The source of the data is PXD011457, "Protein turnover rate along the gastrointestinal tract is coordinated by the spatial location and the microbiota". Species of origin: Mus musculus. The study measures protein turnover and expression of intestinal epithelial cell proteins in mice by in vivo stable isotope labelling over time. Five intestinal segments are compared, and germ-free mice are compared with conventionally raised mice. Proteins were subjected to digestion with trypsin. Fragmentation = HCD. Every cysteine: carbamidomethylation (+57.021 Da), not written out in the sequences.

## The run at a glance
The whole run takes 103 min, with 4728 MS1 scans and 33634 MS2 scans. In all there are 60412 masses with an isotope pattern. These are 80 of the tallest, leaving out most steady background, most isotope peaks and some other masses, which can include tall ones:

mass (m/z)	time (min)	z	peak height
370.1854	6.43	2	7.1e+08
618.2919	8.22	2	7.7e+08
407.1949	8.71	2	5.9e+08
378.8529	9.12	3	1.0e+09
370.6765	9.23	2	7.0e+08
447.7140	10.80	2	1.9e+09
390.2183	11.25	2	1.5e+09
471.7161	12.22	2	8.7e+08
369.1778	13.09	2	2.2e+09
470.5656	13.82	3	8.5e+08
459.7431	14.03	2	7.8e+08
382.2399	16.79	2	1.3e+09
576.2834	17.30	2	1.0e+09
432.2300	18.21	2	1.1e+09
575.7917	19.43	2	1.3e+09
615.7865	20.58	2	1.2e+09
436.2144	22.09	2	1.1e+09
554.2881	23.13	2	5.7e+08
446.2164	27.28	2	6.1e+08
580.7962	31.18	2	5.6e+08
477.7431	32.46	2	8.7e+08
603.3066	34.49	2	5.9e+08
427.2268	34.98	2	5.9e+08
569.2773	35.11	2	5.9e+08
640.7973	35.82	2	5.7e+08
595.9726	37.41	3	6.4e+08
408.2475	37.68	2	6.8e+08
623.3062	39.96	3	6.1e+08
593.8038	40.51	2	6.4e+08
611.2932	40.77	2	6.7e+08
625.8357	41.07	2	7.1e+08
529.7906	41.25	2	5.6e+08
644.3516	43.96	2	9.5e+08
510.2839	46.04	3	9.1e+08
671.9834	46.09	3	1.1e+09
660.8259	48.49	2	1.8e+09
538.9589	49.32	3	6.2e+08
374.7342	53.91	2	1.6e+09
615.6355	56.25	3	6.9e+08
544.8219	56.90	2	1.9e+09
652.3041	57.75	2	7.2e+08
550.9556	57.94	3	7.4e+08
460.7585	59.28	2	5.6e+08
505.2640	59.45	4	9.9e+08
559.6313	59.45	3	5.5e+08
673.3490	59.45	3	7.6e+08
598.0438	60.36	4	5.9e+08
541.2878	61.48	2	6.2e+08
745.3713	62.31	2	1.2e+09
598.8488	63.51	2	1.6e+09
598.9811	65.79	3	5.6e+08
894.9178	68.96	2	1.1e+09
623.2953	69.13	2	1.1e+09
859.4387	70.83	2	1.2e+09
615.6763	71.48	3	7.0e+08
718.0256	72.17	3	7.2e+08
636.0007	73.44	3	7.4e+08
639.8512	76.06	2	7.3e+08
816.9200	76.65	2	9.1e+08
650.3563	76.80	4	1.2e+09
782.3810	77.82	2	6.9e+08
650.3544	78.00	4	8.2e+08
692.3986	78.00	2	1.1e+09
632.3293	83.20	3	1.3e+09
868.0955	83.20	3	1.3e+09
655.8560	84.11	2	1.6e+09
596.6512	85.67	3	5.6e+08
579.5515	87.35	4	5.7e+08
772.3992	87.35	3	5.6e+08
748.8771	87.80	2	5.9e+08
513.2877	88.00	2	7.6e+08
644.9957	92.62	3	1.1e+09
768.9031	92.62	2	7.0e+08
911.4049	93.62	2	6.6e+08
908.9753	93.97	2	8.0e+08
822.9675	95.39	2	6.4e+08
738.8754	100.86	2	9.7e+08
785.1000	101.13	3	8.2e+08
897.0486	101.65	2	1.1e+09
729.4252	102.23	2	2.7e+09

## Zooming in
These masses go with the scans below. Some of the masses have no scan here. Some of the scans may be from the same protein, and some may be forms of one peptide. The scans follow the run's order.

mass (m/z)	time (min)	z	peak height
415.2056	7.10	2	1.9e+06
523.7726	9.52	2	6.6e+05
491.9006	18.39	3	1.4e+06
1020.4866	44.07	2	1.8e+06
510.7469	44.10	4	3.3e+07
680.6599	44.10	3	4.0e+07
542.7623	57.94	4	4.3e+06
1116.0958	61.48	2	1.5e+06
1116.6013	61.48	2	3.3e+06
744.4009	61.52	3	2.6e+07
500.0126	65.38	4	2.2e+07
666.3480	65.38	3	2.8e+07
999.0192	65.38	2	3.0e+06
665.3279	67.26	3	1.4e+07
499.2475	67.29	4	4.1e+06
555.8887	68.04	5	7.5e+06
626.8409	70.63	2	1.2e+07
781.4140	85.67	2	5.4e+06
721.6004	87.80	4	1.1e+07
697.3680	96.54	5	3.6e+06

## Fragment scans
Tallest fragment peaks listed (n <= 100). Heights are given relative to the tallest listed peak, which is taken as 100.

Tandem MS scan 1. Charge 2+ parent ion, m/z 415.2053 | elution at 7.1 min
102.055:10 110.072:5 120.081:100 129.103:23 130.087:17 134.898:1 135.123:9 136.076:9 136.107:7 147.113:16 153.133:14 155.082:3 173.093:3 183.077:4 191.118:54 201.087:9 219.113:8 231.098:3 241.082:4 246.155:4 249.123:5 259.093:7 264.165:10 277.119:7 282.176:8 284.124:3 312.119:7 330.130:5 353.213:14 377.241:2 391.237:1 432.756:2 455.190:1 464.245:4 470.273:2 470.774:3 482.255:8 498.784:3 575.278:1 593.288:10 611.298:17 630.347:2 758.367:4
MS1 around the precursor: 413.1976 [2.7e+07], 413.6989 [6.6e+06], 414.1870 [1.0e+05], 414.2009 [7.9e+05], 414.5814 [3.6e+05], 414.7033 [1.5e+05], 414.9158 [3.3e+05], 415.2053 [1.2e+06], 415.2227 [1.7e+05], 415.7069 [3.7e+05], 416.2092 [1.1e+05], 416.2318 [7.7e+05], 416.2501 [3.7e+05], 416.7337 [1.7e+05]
Annotated peaks: 153.133 (y1); 282.176 (y2); 353.213 (y3); 482.255 (y4); 611.298 (y5); 758.367 (y6); 219.113 (b2); 135.123 (y1-H2O); 136.107 (y1-NH3); 264.165 (y2-H2O); 464.245 (y4-H2O); 593.288 (y5-H2O); 191.118 (a2); 173.093 (internal EA-CO); 183.077 (internal EA-H2O); 201.087 (internal EA); 231.098 (internal EE-CO); 241.082 (internal EE-H2O); 249.123 (internal FE-CO); 259.093 (internal EE); 277.119 (internal FE); 312.119 (internal EEA-H2O); 330.130 (internal EEA); 102.055 (imm(E)); 120.081 (imm(F))
Peptide: AFEEAEK(+6.02)
Confidence: almost certain, 99%

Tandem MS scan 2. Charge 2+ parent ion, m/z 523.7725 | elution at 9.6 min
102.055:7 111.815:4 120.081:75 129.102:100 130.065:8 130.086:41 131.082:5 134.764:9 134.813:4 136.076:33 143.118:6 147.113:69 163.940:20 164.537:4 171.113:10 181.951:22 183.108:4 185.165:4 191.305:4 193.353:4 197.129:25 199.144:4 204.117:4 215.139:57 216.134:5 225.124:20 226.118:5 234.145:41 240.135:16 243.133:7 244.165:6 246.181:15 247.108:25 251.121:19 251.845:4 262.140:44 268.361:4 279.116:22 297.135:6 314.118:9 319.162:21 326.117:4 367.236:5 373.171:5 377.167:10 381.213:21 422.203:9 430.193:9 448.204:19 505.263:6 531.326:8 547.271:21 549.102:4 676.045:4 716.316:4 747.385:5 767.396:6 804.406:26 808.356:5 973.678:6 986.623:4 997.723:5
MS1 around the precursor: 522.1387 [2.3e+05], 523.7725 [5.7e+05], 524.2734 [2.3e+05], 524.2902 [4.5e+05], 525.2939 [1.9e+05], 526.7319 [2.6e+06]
Annotated peaks: 147.113 (y1); 262.140 (y2); 377.167 (y3); 505.263 (y4); 747.385 (y6); 804.406 (y7); 243.133 (b2); 129.102 (y1-H2O); 130.086 (y1-NH3); 225.124 (b2-H2O); 767.396 (b7-H2O); 102.055 (a1); 215.139 (a2); 373.171 (internal EKD)
Peptide: ELGLEKDDK
Confidence: almost certain, 99%

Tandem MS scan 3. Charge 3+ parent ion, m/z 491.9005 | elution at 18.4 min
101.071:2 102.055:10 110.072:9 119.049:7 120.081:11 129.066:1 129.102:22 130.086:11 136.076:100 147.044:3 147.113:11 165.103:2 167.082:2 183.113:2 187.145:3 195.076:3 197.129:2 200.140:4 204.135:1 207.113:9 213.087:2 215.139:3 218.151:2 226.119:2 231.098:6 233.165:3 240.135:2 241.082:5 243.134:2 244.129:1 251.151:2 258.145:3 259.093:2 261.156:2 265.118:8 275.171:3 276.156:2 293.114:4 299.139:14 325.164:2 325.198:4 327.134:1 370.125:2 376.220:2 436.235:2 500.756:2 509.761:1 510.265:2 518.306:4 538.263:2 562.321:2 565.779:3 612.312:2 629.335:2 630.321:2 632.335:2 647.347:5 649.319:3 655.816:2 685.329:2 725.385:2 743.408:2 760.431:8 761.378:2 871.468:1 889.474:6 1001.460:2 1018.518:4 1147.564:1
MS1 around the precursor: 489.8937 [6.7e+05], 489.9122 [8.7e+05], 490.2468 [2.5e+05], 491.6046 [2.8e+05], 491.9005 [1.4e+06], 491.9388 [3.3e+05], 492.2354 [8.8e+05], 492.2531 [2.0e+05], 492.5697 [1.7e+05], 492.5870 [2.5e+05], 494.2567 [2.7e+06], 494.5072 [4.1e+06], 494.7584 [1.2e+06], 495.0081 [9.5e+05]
Annotated peaks: 147.113 (y1); 261.156 (y2); 518.306 (y4); 647.347 (y5); 760.431 (y6); 889.474 (y7); 1018.518 (y8); 509.761 (y8^2+); 1147.564 (y9); 655.816 (y10^2+); 327.134 (b2); 129.102 (y1-H2O); 130.086 (y1-NH3); 244.129 (y2-NH3); 629.335 (y5-H2O); 630.321 (y5-NH3); 743.408 (y6-NH3); 871.468 (y7-H2O); 436.235 (y7-H2O^2+); 500.756 (y8-H2O^2+); 299.139 (a2); 215.139 (internal EL-CO); 231.098 (internal EE-CO); 241.082 (internal EE-H2O); 243.134 (internal EL); 259.093 (internal EE); 265.118 (internal YE-CO); 293.114 (internal YE); 102.055 (imm(E)); 136.076 (imm(Y)); 510.265 (y8^2+ 13C)
Peptide: YYEEELERTNK
Confidence: almost certain, 99%
Probable second peptide in the scan: NLVRGHAYSVTGAK (3+, m/z 491.60): 218.151 (y2); 275.171 (y3); 376.220 (y4); 562.321 (y6); 725.385 (y7)

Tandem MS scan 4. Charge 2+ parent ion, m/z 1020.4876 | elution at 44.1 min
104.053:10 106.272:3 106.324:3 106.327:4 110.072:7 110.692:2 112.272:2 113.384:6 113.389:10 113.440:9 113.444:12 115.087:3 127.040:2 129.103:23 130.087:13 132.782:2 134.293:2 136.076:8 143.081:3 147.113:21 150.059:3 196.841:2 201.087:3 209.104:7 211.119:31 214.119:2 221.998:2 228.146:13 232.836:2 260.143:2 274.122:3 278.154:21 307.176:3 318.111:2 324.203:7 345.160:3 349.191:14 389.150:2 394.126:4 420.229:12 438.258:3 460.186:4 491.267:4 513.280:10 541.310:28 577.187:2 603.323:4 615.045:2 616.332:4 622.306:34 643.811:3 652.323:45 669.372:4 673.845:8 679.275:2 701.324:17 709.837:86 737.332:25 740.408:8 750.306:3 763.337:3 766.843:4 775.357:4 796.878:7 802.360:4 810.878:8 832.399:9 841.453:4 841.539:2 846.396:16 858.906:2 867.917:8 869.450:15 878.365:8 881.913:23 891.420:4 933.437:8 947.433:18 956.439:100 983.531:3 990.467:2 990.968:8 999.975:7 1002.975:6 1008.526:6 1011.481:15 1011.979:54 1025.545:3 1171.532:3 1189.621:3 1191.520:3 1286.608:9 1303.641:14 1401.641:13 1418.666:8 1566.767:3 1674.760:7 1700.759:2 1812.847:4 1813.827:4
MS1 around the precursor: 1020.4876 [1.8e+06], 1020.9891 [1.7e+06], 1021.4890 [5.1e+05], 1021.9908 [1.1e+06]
Annotated peaks: 147.113 (y1); 278.154 (y2); 349.191 (y3); 420.229 (y4); 491.267 (y5); 622.306 (y6); 737.332 (y7); 1171.532 (y10); 228.146 (b2); 541.310 (b5); 669.372 (b6); 740.408 (b7); 869.450 (b8); 1025.545 (b9); 513.280 (b9^2+); 1303.641 (b11); 652.323 (b11^2+); 1418.666 (b12); 709.837 (b12^2+); 775.357 (b13^2+); 810.878 (b14^2+); 846.396 (b15^2+); 881.913 (b16^2+); 947.433 (b17^2+); 129.103 (y1-H2O); 130.087 (y1-NH3); 260.143 (y2-H2O); 211.119 (b2-NH3); 324.203 (b3-NH3); 1008.526 (b9-NH3); 1286.608 (b11-NH3); 643.811 (b11-NH3^2+); 1401.641 (b12-NH3); 701.324 (b12-NH3^2+); 766.843 (b13-NH3^2+); 802.360 (b14-NH3^2+); 1674.760 (b15-NH3); 841.453 (a8); 1011.481 (prec-H2O^2+); 1011.979 (prec-NH3^2+); 115.087 (internal AA-CO); 143.081 (internal AA); 201.087 (internal AE); 214.119 (internal AAA); 274.122 (internal MAA); 318.111 (internal DMA); 345.160 (internal MAAA); 389.150 (internal DMAA); 394.126 (internal YDD); 104.053 (imm(M)); 136.076 (imm(Y))
Peptide: ARLAEQAERYDDMAAAMK
Confidence: almost certain, 99%

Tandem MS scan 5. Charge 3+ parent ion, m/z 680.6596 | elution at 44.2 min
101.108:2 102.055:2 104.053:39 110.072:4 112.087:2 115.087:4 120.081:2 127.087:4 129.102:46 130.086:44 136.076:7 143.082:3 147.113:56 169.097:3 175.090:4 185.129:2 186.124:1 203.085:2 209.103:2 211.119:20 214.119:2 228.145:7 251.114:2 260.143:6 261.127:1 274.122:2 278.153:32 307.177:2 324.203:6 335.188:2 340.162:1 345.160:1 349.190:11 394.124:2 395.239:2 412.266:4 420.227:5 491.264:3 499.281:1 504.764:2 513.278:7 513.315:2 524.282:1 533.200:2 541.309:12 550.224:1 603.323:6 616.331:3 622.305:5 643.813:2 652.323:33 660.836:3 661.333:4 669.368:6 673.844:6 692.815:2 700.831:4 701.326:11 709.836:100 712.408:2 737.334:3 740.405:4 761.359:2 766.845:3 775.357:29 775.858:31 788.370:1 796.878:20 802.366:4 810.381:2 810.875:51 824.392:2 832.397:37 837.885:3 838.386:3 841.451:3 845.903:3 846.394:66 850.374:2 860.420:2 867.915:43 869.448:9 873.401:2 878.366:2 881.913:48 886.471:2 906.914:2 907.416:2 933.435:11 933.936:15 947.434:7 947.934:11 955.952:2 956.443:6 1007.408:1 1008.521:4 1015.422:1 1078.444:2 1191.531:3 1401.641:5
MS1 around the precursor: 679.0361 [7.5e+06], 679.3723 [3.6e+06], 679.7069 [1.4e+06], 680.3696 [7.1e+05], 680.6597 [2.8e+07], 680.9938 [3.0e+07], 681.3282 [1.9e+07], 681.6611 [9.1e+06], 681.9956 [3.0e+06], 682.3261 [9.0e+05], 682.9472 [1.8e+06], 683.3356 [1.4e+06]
The same neutral mass as scan 4, in a different charge state and at about the same time. Shared peaks include that scan's b17^2+, y1, y2, y3, y4, y5, y6 and y7.
Annotated peaks: 147.113 (y1); 278.153 (y2); 349.190 (y3); 420.227 (y4); 491.264 (y5); 622.305 (y6); 737.334 (y7); 1015.422 (y9); 850.374 (y15^2+); 906.914 (y16^2+); 228.145 (b2); 412.266 (b4); 541.309 (b5); 669.368 (b6); 335.188 (b6^2+); 740.405 (b7); 869.448 (b8); 513.278 (b9^2+); 652.323 (b11^2+); 709.836 (b12^2+); 775.357 (b13^2+); 810.875 (b14^2+); 846.394 (b15^2+); 881.913 (b16^2+); 947.434 (b17^2+); 129.102 (y1-H2O); 130.086 (y1-NH3); 260.143 (y2-H2O); 261.127 (y2-NH3); 211.119 (b2-NH3); 324.203 (b3-NH3); 395.239 (b4-NH3); 524.282 (b5-NH3); 1008.521 (b9-NH3); 504.764 (b9-NH3^2+); 643.813 (b11-NH3^2+); 1401.641 (b12-NH3); 700.831 (b12-H2O^2+); 701.326 (b12-NH3^2+); 766.845 (b13-NH3^2+); 802.366 (b14-NH3^2+); 837.885 (b15-NH3^2+); 873.401 (b16-NH3^2+); 513.315 (a5); 712.408 (a7); 841.451 (a8); 115.087 (internal AA-CO); 143.082 (internal AA); 175.090 (internal MA-CO); 185.129 (internal LA); 203.085 (internal MA); 214.119 (internal AAA); 274.122 (internal MAA); 345.160 (internal MAAA); 394.124 (internal YDD); 550.224 (internal RYDD); 101.108 (imm(K)); 102.055 (imm(E)); 104.053 (imm(M)); 112.087 (imm(R-NH3)); 136.076 (imm(Y)); 775.858 (b13^2+ 13C); 838.386 (b15-NH3^2+ 13C); 907.416 (y16^2+ 13C); 947.934 (b17^2+ 13C)
Peptide: ARLAEQAERYDDMAAAMK
Confidence: almost certain, 99%

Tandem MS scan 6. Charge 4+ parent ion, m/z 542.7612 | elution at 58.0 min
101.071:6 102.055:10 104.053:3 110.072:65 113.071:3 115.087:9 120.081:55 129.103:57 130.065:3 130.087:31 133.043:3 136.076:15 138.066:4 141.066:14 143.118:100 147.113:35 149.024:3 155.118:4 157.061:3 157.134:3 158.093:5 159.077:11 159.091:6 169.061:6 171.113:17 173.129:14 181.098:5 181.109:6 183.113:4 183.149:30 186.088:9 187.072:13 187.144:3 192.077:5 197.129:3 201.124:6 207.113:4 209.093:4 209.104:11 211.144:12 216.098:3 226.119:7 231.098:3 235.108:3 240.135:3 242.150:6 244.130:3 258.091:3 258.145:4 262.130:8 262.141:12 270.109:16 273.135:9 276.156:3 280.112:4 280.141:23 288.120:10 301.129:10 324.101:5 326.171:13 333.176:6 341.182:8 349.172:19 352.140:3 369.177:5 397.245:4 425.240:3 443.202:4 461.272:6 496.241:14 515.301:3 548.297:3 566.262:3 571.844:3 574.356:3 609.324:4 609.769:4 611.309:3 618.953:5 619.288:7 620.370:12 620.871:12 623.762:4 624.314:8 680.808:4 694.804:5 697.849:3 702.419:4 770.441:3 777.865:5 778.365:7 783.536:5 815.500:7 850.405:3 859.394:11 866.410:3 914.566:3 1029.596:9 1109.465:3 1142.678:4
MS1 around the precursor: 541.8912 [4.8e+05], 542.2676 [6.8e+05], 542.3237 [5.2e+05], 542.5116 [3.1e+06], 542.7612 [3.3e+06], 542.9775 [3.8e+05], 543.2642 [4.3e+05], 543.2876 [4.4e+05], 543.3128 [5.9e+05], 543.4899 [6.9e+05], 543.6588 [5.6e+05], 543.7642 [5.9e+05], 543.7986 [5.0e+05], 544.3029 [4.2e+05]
Annotated peaks: 147.113 (y1); 262.141 (y2); 349.172 (y3); 496.241 (y4); 609.324 (y5); 866.410 (y7); 624.314 (y10^2+); 697.849 (y11^2+); 777.865 (y12^2+); 859.394 (y13^2+); 618.953 (y14^3+); 171.113 (b2); 242.150 (b3); 129.103 (y1-H2O); 130.087 (y1-NH3); 244.130 (y2-H2O); 143.118 (a2); 181.109 (internal AH-CO); 207.113 (internal FS-CO); 209.104 (internal AH); 226.119 (internal QP); 235.108 (internal FS); 258.091 (internal PC); 273.135 (internal HY-CO); 280.141 (internal AAH); 301.129 (internal HY); 324.101 (internal YC); 443.202 (internal AAHY); 101.071 (imm(Q)); 110.072 (imm(H)); 120.081 (imm(F)); 133.043 (imm(C(cam))); 136.076 (imm(Y)); 619.288 (y14^3+ 13C); 778.365 (y12^2+ 13C)
Peptide: GLAAHYCFPRQPCIFSDK isolated at M+1
Confidence: almost certain, 99%

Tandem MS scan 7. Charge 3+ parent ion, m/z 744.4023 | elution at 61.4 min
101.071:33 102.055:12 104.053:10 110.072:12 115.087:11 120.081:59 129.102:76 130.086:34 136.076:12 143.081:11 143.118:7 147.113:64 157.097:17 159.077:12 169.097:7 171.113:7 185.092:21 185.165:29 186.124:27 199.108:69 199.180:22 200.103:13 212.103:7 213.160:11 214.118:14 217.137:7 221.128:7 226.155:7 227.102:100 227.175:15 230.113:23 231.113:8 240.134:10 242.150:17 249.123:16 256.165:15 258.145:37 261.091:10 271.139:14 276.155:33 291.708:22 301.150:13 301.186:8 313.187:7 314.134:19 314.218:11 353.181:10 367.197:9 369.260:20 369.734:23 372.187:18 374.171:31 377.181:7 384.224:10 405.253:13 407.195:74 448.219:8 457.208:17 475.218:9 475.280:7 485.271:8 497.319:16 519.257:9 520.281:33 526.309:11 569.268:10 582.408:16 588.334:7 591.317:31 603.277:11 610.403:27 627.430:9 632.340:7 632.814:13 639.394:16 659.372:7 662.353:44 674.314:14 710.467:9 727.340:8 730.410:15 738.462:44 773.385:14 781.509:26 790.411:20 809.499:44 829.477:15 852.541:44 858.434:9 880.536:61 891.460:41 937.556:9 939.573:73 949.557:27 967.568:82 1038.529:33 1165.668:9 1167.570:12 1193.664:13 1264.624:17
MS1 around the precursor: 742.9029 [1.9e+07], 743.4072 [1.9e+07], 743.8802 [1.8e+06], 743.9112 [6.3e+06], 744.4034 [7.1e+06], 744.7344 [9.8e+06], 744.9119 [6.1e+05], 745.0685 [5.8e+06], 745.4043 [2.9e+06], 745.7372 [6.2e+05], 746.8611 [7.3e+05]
Annotated peaks: 147.113 (y1); 276.155 (y2); 407.195 (y3); 520.281 (y4); 591.317 (y5); 662.353 (y6); 790.411 (y7); 891.460 (y8); 1038.529 (y9); 1167.570 (y10); 1264.624 (y11); 632.814 (y11^2+); 213.160 (b2); 369.260 (b3); 497.319 (b4); 610.403 (b5); 738.462 (b6); 369.734 (b6^2+); 809.499 (b7); 405.253 (b7^2+); 880.536 (b8); 967.568 (b9); 1193.664 (b11); 129.102 (y1-H2O); 130.086 (y1-NH3); 258.145 (y2-H2O); 773.385 (y7-NH3); 949.557 (b9-H2O); 475.280 (b9-H2O^2+); 588.334 (b11-H2O^2+); 185.165 (a2); 582.408 (a5); 710.467 (a6); 781.509 (a7); 852.541 (a8); 939.573 (a9); 1165.668 (a11); 115.087 (internal AA-CO); 143.081 (internal AA); 157.097 (internal SP-CO); 159.077 (internal AS); 185.092 (internal SP); 199.108 (internal PE-CO); 200.103 (internal QA); 212.103 (internal TQ-H2O); 221.128 (internal FT-CO); 227.102 (internal PE); 230.113 (internal TQ); 231.113 (internal FT-H2O); 242.150 (internal QL); 249.123 (internal FT); 256.165 (internal AAI); 261.091 (internal ME); 271.139 (internal QAA); 301.150 (internal TQA); 313.187 (internal LQA); 314.134 (internal SPE); 372.187 (internal TQAA); 374.171 (internal PEF); 377.181 (internal FTQ); 384.224 (internal LQAA); 448.219 (internal FTQA); 475.218 (internal PEFT); 526.309 (internal RQLQ); 603.277 (internal PEFTQ); 674.314 (internal PEFTQA); 101.071 (imm(Q)); 102.055 (imm(E)); 104.053 (imm(M)); 120.081 (imm(F))
Peptide: VIRQLQAASPEFTQAAIMEK
Confidence: almost certain, 99%

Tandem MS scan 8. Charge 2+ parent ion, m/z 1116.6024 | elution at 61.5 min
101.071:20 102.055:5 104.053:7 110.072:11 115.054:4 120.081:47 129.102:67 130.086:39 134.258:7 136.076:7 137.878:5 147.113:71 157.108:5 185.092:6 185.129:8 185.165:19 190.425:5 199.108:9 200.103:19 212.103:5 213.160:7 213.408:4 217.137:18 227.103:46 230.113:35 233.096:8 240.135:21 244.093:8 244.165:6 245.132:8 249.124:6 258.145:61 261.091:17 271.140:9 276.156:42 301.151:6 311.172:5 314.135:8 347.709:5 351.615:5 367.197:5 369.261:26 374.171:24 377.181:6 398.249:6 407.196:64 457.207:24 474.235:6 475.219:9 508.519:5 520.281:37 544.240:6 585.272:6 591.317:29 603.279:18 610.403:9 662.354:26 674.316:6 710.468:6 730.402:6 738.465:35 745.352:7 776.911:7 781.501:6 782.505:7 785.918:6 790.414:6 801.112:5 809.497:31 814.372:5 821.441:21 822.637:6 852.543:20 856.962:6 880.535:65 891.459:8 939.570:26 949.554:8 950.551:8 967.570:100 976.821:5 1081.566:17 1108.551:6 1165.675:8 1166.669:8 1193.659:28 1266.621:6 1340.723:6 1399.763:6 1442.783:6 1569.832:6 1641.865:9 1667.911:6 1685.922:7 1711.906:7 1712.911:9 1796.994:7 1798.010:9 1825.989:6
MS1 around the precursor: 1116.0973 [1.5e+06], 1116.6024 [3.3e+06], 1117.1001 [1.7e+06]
Annotated peaks: 147.113 (y1); 276.156 (y2); 407.196 (y3); 520.281 (y4); 591.317 (y5); 662.354 (y6); 790.414 (y7); 891.459 (y8); 213.160 (b2); 369.261 (b3); 610.403 (b5); 738.465 (b6); 809.497 (b7); 880.535 (b8); 967.570 (b9); 1193.659 (b11); 1340.723 (b12); 1569.832 (b14); 1711.906 (b16); 129.102 (y1-H2O); 130.086 (y1-NH3); 258.145 (y2-H2O); 949.554 (b9-H2O); 950.551 (b9-NH3); 776.911 (b14-NH3^2+); 185.165 (a2); 710.468 (a6); 781.501 (a7); 852.543 (a8); 939.570 (a9); 1165.675 (a11); 185.092 (internal SP); 185.129 (internal AI); 199.108 (internal PE-CO); 200.103 (internal QA); 212.103 (internal TQ-H2O); 217.137 (internal IM-CO); 227.103 (internal PE); 230.113 (internal TQ); 233.096 (internal ME-CO); 245.132 (internal IM); 249.124 (internal FT); 261.091 (internal ME); 271.140 (internal QAA); 301.151 (internal TQA); 314.135 (internal SPE); 374.171 (internal PEF); 377.181 (internal FTQ); 398.249 (internal IRQ); 475.219 (internal PEFT); 603.279 (internal PEFTQ); 674.316 (internal PEFTQA); 101.071 (imm(Q)); 102.055 (imm(E)); 104.053 (imm(M)); 120.081 (imm(F)); 782.505 (a7 13C); 1166.669 (a11 13C); 1712.911 (b16 13C)
Peptide: VIRQLQAASPEFTQAAIMEK isolated at M+1
Confidence: almost certain, 98%

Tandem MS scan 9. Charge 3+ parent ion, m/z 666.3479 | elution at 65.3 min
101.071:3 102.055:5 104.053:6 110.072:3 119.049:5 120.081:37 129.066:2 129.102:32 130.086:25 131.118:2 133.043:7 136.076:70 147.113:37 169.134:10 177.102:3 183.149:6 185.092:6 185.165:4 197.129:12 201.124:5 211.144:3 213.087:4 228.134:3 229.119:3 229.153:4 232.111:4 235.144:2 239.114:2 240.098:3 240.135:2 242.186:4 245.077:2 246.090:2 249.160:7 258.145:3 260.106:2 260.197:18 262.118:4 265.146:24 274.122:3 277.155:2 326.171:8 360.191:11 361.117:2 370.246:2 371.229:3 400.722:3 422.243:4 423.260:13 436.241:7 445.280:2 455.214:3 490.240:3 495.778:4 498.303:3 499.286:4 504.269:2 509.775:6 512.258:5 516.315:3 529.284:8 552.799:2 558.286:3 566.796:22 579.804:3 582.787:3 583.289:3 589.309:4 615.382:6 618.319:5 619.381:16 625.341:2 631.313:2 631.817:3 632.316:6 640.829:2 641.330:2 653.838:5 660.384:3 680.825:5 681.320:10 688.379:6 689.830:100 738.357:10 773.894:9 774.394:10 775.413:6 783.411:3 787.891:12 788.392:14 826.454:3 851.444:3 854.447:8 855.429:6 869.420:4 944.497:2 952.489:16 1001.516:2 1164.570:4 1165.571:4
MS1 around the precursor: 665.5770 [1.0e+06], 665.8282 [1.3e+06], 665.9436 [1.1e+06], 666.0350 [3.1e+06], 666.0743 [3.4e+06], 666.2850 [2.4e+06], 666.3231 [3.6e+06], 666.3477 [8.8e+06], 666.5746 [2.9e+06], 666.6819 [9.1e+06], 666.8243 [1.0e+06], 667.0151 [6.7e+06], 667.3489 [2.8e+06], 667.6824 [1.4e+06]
Annotated peaks: 147.113 (y1); 260.197 (y2); 423.260 (y3); 619.381 (y5); 529.284 (b4); 265.146 (b4^2+); 400.722 (b7^2+); 436.241 (b8^2+); 509.775 (b9^2+); 566.796 (b10^2+); 632.316 (b11^2+); 689.830 (b12^2+); 738.357 (b13^2+); 787.891 (b14^2+); 869.420 (b15^2+); 129.102 (y1-H2O); 130.086 (y1-NH3); 242.186 (y2-H2O); 512.258 (b4-NH3); 625.341 (b5-NH3); 783.411 (b7-NH3); 854.447 (b8-NH3); 1001.516 (b9-NH3); 558.286 (b10-NH3^2+); 680.825 (b12-H2O^2+); 681.320 (b12-NH3^2+); 101.071 (internal GA-CO); 129.066 (internal GA); 169.134 (internal PV-CO); 185.092 (internal DP-CO); 197.129 (internal PV); 201.124 (internal DL-CO); 213.087 (internal DP); 229.119 (internal DL); 246.090 (internal NM); 249.160 (internal YL-CO); 262.118 (internal FN); 277.155 (internal YL); 360.191 (internal PVY); 361.117 (internal NMD); 104.053 (imm(M)); 120.081 (imm(F)); 136.076 (imm(Y)); 788.392 (b14^2+ 13C)
Peptide: RRTDLTGAFNMDPVYLK
Confidence: almost certain, 99%

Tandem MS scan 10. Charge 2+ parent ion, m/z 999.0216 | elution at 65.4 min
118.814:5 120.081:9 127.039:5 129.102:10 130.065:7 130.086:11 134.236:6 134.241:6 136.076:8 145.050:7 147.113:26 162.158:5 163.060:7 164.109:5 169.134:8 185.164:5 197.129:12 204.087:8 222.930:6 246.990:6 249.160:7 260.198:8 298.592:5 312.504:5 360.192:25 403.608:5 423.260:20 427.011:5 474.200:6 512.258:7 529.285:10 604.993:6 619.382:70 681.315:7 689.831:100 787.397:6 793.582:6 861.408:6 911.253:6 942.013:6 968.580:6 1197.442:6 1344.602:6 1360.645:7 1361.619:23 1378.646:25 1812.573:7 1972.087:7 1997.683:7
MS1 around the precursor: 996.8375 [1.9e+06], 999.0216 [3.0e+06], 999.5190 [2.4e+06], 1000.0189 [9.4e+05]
Same neutral mass as scan 9, in a different charge state and at about the same time. Recurring here: that scan's b4, b12^2+, y1, y2, y3 and y5.
Annotated peaks: 147.113 (y1); 260.198 (y2); 423.260 (y3); 619.382 (y5); 529.285 (b4); 1378.646 (b12); 689.831 (b12^2+); 129.102 (y1-H2O); 130.086 (y1-NH3); 512.258 (b4-NH3); 1360.645 (b12-H2O); 1361.619 (b12-NH3); 681.315 (b12-NH3^2+); 169.134 (internal PV-CO); 197.129 (internal PV); 360.192 (internal PVY); 120.081 (imm(F)); 136.076 (imm(Y))
Peptide: RRTDLTGAFNMDPVYLK
Confidence: highly likely, 90%

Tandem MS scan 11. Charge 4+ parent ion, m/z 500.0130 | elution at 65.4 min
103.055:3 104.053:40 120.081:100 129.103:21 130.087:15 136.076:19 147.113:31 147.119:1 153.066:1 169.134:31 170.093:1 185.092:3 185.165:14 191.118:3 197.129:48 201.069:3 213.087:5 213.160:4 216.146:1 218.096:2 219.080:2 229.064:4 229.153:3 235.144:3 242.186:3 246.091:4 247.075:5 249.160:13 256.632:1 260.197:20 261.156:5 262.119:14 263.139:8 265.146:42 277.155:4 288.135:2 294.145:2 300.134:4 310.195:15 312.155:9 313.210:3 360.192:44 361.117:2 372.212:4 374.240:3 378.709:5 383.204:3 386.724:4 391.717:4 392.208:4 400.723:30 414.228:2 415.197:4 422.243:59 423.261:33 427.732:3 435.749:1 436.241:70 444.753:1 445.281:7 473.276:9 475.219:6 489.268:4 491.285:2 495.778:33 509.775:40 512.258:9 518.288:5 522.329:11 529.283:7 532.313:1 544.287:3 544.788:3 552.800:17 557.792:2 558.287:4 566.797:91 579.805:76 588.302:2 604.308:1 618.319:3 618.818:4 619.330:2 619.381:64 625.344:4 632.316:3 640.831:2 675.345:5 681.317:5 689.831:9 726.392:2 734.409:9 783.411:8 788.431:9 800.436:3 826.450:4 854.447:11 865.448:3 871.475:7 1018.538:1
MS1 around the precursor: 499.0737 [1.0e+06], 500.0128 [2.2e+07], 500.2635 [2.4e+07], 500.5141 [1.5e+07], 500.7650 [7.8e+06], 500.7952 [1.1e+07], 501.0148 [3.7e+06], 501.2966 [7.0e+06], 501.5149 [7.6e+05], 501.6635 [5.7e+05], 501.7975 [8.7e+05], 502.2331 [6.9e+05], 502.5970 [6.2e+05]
The same neutral mass as scan 9, at another charge and at about the same time. Shared peaks include scan 9's b9^2+, b10^2+, b11^2+, b12^2+, y1, y2, y3 and y5.
Annotated peaks: 147.113 (y1); 260.197 (y2); 423.261 (y3); 522.329 (y4); 619.381 (y5); 310.195 (y5^2+); 734.409 (y6); 865.448 (y7); 313.210 (b2); 529.283 (b4); 265.146 (b4^2+); 372.212 (b6^2+); 800.436 (b7); 400.723 (b7^2+); 871.475 (b8); 436.241 (b8^2+); 1018.538 (b9); 509.775 (b9^2+); 566.797 (b10^2+); 632.316 (b11^2+); 689.831 (b12^2+); 129.103 (y1-H2O); 130.087 (y1-NH3); 242.186 (y2-H2O); 512.258 (b4-NH3); 256.632 (b4-NH3^2+); 625.344 (b5-NH3); 726.392 (b6-NH3); 783.411 (b7-NH3); 391.717 (b7-H2O^2+); 392.208 (b7-NH3^2+); 854.447 (b8-NH3); 427.732 (b8-NH3^2+); 557.792 (b10-H2O^2+); 558.287 (b10-NH3^2+); 681.317 (b12-NH3^2+); 169.134 (internal PV-CO); 185.092 (internal DP-CO); 197.129 (internal PV); 213.087 (internal DP); 218.096 (internal NM-CO); 219.080 (internal MD-CO); 235.144 (internal VY-CO); 246.091 (internal NM); 247.075 (internal MD); 249.160 (internal YL-CO); 262.119 (internal FN); 263.139 (internal VY); 277.155 (internal YL); 312.155 (internal DPV); 360.192 (internal PVY); 361.117 (internal NMD); 473.276 (internal PVYL); 475.219 (internal DPVY); 104.053 (imm(M)); 120.081 (imm(F)); 136.076 (imm(Y))
Peptide: RRTDLTGAFNMDPVYLK
Confidence: almost certain, 99%
Probable second peptide in the scan: LVLWDINK (2+, m/z 500.80): 213.160 (b2); 261.156 (y2); 374.240 (y3); 489.268 (y4); 675.345 (y5); 788.431 (y6)

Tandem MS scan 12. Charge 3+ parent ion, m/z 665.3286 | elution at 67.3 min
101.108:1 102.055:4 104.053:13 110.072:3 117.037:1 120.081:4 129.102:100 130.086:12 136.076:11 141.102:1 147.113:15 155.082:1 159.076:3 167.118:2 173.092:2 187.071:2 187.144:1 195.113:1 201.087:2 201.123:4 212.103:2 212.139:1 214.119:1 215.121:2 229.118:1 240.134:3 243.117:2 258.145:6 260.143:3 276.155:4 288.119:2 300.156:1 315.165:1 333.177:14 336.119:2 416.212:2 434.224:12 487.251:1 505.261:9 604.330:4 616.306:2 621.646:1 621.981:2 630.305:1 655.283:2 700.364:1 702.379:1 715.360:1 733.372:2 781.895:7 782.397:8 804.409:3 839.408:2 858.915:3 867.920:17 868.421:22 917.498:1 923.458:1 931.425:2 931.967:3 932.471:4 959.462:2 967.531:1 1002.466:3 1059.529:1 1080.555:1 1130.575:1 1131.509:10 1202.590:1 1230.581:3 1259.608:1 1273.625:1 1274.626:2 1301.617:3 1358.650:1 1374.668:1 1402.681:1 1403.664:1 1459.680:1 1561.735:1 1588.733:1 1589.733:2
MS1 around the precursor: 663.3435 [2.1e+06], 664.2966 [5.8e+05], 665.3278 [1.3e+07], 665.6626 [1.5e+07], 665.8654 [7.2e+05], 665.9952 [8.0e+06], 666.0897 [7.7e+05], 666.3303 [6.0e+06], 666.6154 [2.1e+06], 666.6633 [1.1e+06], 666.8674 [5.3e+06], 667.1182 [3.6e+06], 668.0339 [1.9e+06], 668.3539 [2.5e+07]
Annotated peaks: 147.113 (y1); 276.155 (y2); 333.177 (y3); 434.224 (y4); 505.261 (y5); 604.330 (y6); 733.372 (y7); 804.409 (y8); 917.498 (y9); 1080.555 (y10); 700.364 (y12^2+); 781.895 (y13^2+); 839.408 (y14^2+); 867.920 (y15^2+); 931.967 (y16^2+); 621.646 (y16^3+); 260.143 (b2); 129.102 (y1-H2O); 130.086 (y1-NH3); 258.145 (y2-H2O); 315.165 (y3-H2O); 416.212 (y4-H2O); 487.251 (y5-H2O); 715.360 (y7-H2O); 858.915 (y15-H2O^2+); 923.458 (y16-NH3^2+); 243.117 (b2-NH3); 288.119 (internal TGE); 300.156 (internal AEV); 336.119 (internal GDY); 101.108 (imm(K)); 102.055 (imm(E)); 104.053 (imm(M)); 136.076 (imm(Y)); 621.981 (y16^3+ 13C); 782.397 (y13^2+ 13C); 868.421 (y15^2+ 13C); 932.471 (y16^2+ 13C)
Peptide: MKGDYYRYLAEVATGEK
Confidence: almost certain, 99%

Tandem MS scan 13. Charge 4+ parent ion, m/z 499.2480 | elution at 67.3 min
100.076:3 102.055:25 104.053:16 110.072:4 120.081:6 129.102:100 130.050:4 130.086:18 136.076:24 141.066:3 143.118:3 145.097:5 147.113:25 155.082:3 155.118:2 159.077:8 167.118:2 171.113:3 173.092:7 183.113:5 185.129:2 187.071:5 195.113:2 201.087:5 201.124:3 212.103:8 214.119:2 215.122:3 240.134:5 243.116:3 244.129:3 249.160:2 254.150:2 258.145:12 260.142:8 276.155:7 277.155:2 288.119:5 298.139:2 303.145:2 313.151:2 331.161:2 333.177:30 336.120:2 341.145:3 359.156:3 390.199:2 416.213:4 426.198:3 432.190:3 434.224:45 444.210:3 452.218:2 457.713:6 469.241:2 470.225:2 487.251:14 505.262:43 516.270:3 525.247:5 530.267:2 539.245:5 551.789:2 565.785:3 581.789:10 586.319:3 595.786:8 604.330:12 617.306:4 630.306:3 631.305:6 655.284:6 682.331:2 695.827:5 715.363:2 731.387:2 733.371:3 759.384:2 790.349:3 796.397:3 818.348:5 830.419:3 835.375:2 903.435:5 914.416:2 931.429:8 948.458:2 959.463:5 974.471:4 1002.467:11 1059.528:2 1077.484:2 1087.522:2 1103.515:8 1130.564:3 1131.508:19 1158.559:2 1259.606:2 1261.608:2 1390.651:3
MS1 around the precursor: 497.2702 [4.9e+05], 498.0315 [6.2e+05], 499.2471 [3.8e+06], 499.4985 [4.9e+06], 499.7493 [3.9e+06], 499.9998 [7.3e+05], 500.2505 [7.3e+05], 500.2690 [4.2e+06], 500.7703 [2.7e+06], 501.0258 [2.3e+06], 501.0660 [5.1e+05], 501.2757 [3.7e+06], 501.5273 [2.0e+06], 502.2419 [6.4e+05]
The same neutral mass as scan 12, in a different charge state and at about the same time. Shared peaks include scan 12's b2, y1, y2, y3, y4, y5, y6 and y7.
Annotated peaks: 147.113 (y1); 276.155 (y2); 333.177 (y3); 434.224 (y4); 505.262 (y5); 604.330 (y6); 733.371 (y7); 260.142 (b2); 432.190 (b4); 914.416 (b7); 457.713 (b7^2+); 1077.484 (b8); 539.245 (b8^2+); 595.786 (b9^2+); 1261.608 (b10); 631.305 (b10^2+); 1390.651 (b11); 695.827 (b11^2+); 129.102 (y1-H2O); 130.086 (y1-NH3); 258.145 (y2-H2O); 416.213 (y4-H2O); 487.251 (y5-H2O); 244.129 (y5-H2O^2+); 586.319 (y6-H2O); 715.363 (y7-H2O); 243.116 (b2-NH3); 141.066 (internal TG-H2O); 143.118 (internal VA-CO); 145.097 (internal AT-CO); 155.082 (internal AT-H2O); 159.077 (internal TG); 171.113 (internal VA); 173.092 (internal AT); 185.129 (internal LA); 187.071 (internal GE); 201.087 (internal AE); 249.160 (internal YL-CO); 277.155 (internal YL); 288.119 (internal TGE); 336.120 (internal GDY); 359.156 (internal ATGE); 102.055 (imm(E)); 104.053 (imm(M)); 136.076 (imm(Y))
Peptide: MKGDYYRYLAEVATGEK
Confidence: almost certain, 99%

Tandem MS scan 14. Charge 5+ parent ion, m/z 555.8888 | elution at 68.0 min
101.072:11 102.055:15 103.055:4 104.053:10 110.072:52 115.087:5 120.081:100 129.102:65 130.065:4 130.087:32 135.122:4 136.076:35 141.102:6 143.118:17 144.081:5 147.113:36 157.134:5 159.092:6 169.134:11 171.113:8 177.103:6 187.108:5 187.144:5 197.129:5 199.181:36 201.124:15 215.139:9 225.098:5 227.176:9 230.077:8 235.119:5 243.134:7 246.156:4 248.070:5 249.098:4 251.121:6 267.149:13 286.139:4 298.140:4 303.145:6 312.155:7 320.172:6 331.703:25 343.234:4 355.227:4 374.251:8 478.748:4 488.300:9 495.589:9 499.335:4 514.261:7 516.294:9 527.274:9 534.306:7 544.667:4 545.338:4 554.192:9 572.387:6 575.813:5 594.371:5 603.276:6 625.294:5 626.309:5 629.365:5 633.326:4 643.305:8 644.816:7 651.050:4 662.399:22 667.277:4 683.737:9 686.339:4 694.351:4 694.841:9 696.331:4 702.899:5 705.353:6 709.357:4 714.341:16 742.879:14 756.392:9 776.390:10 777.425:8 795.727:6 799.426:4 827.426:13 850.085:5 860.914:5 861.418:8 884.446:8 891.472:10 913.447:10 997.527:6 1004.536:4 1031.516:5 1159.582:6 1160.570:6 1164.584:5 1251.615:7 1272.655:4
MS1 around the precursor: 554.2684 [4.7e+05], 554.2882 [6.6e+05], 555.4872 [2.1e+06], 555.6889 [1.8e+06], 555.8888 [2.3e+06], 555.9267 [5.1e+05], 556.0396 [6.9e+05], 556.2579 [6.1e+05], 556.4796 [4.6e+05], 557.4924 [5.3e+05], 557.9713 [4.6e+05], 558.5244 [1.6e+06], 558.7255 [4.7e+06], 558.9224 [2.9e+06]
Annotated peaks: no ion series assigned
Peptide: no peptide assigned

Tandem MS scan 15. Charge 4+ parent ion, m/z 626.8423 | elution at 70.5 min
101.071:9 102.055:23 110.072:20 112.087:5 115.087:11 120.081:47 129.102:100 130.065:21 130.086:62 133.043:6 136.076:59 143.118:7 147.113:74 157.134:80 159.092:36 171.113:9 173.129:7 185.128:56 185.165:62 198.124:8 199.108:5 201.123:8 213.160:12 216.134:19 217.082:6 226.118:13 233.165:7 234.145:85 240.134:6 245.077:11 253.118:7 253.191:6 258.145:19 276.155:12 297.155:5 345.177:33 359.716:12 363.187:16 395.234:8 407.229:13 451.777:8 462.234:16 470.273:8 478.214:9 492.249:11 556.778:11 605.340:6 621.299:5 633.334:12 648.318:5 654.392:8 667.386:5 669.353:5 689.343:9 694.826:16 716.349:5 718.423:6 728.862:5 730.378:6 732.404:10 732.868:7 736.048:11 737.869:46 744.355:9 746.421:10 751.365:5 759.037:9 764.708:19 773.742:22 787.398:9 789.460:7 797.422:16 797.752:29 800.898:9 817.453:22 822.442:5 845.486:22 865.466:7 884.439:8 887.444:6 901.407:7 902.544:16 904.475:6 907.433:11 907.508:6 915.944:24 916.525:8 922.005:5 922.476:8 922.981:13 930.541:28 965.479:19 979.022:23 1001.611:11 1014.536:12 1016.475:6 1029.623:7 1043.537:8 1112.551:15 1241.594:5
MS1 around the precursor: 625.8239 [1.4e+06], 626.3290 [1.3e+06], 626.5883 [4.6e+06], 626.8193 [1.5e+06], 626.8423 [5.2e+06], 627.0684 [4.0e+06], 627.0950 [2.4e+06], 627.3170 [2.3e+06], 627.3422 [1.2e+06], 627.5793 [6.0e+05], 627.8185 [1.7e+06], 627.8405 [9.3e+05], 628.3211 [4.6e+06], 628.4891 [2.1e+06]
Annotated peaks: 147.113 (y1); 234.145 (y2); 363.187 (y3); 478.214 (y4); 648.318 (y6); 689.343 (y12^2+); 737.869 (y13^2+); 492.249 (y13^3+); 787.398 (y14^2+); 669.353 (y17^3+); 736.048 (y19^3+); 773.742 (y20^3+); 797.422 (y21^3+); 185.128 (b2); 654.392 (b6); 817.453 (b7); 930.541 (b8); 129.102 (y1-H2O); 130.086 (y1-NH3); 216.134 (y2-H2O); 345.177 (y3-H2O); 728.862 (y13-H2O^2+); 157.134 (a2); 789.460 (a7); 902.544 (a8); 143.118 (internal GL-CO); 171.113 (internal GL); 185.165 (internal LV-CO); 198.124 (internal PQ-CO); 213.160 (internal LV); 217.082 (internal ES); 226.118 (internal PQ); 245.077 (internal DE); 297.155 (internal PQA); 470.273 (internal IAER); 667.386 (internal PQARTL); 101.071 (imm(Q)); 102.055 (imm(E)); 112.087 (imm(R-NH3)); 133.043 (imm(C(cam))); 136.076 (imm(Y)); 797.752 (y21^3+ 13C)
Peptide: LAIAERYLVPQARTLCGLDESK isolated at M+1
Confidence: almost certain, 99%

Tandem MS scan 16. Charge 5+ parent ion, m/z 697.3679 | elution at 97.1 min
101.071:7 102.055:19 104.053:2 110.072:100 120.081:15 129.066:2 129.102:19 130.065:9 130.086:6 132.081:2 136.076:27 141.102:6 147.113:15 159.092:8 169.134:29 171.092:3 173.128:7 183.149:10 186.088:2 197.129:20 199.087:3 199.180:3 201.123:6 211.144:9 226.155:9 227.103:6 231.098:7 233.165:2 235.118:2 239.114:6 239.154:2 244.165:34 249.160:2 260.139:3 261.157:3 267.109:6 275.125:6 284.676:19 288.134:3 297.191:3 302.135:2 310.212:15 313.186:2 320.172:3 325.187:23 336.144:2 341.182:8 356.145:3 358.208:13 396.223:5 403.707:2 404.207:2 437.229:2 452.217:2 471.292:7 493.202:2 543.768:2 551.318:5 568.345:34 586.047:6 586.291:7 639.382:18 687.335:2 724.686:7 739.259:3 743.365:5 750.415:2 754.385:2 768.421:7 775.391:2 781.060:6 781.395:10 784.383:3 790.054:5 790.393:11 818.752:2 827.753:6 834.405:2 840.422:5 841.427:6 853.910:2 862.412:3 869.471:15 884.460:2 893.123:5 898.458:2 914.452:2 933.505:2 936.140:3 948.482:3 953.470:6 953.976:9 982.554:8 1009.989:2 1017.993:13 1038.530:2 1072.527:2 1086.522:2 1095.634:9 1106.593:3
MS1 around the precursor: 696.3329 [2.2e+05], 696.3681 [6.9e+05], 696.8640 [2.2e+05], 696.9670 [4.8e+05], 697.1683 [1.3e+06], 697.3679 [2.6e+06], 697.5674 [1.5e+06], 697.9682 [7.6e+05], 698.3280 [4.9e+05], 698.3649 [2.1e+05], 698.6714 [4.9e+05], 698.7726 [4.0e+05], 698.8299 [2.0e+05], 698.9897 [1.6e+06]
Annotated peaks: no ion series assigned
Peptide: no peptide assigned

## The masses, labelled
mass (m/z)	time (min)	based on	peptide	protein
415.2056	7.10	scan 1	AFEEAEK(+6.02)	Vcp
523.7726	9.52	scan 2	ELGLEKDDK	Lonp1
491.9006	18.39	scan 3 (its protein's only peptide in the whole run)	YYEEELERTNK	Ophn1 (rests on one peptide)
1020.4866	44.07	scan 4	ARLAEQAERYDDMAAAMK	Ywhag
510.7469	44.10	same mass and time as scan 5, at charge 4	ARLAEQAERYDDMAAAMK	Ywhag
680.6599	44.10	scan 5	ARLAEQAERYDDMAAAMK	Ywhag
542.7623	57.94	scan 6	GLAAHYCFPRQPCIFSDK isolated at M+1	Ap3b1
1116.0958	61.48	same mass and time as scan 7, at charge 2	VIRQLQAASPEFTQAAIMEK	Ddc
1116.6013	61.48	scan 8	VIRQLQAASPEFTQAAIMEK isolated at M+1	Ddc
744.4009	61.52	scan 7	VIRQLQAASPEFTQAAIMEK	Ddc
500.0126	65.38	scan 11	RRTDLTGAFNMDPVYLK	Ddc
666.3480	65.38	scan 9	RRTDLTGAFNMDPVYLK	Ddc
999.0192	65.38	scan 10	RRTDLTGAFNMDPVYLK	Ddc
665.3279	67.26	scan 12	MKGDYYRYLAEVATGEK	Ywhag
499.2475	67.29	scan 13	MKGDYYRYLAEVATGEK	Ywhag
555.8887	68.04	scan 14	no label	-
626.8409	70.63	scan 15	LAIAERYLVPQARTLCGLDESK isolated at M+1	Lonp1
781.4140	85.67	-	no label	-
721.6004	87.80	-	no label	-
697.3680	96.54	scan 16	no label	-

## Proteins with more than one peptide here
- Scans 2 and 15: 2 peptides of Lon protease homolog, mitochondrial (Lonp1, Q8CGK3). These scans cover residues 395-403 and 656-677 of its 949 residues.
- Scans 4, 5, 12 and 13: 2 peptides of 14-3-3 protein gamma (Ywhag, P61982). These scans cover residues 11-28 and 126-142 of its 247 residues.
- Scans 7, 8, 9, 10 and 11: 2 peptides of Aromatic-L-amino-acid decarboxylase (Ddc, O88533). These scans cover residues 163-182 and 318-334 of its 480 residues.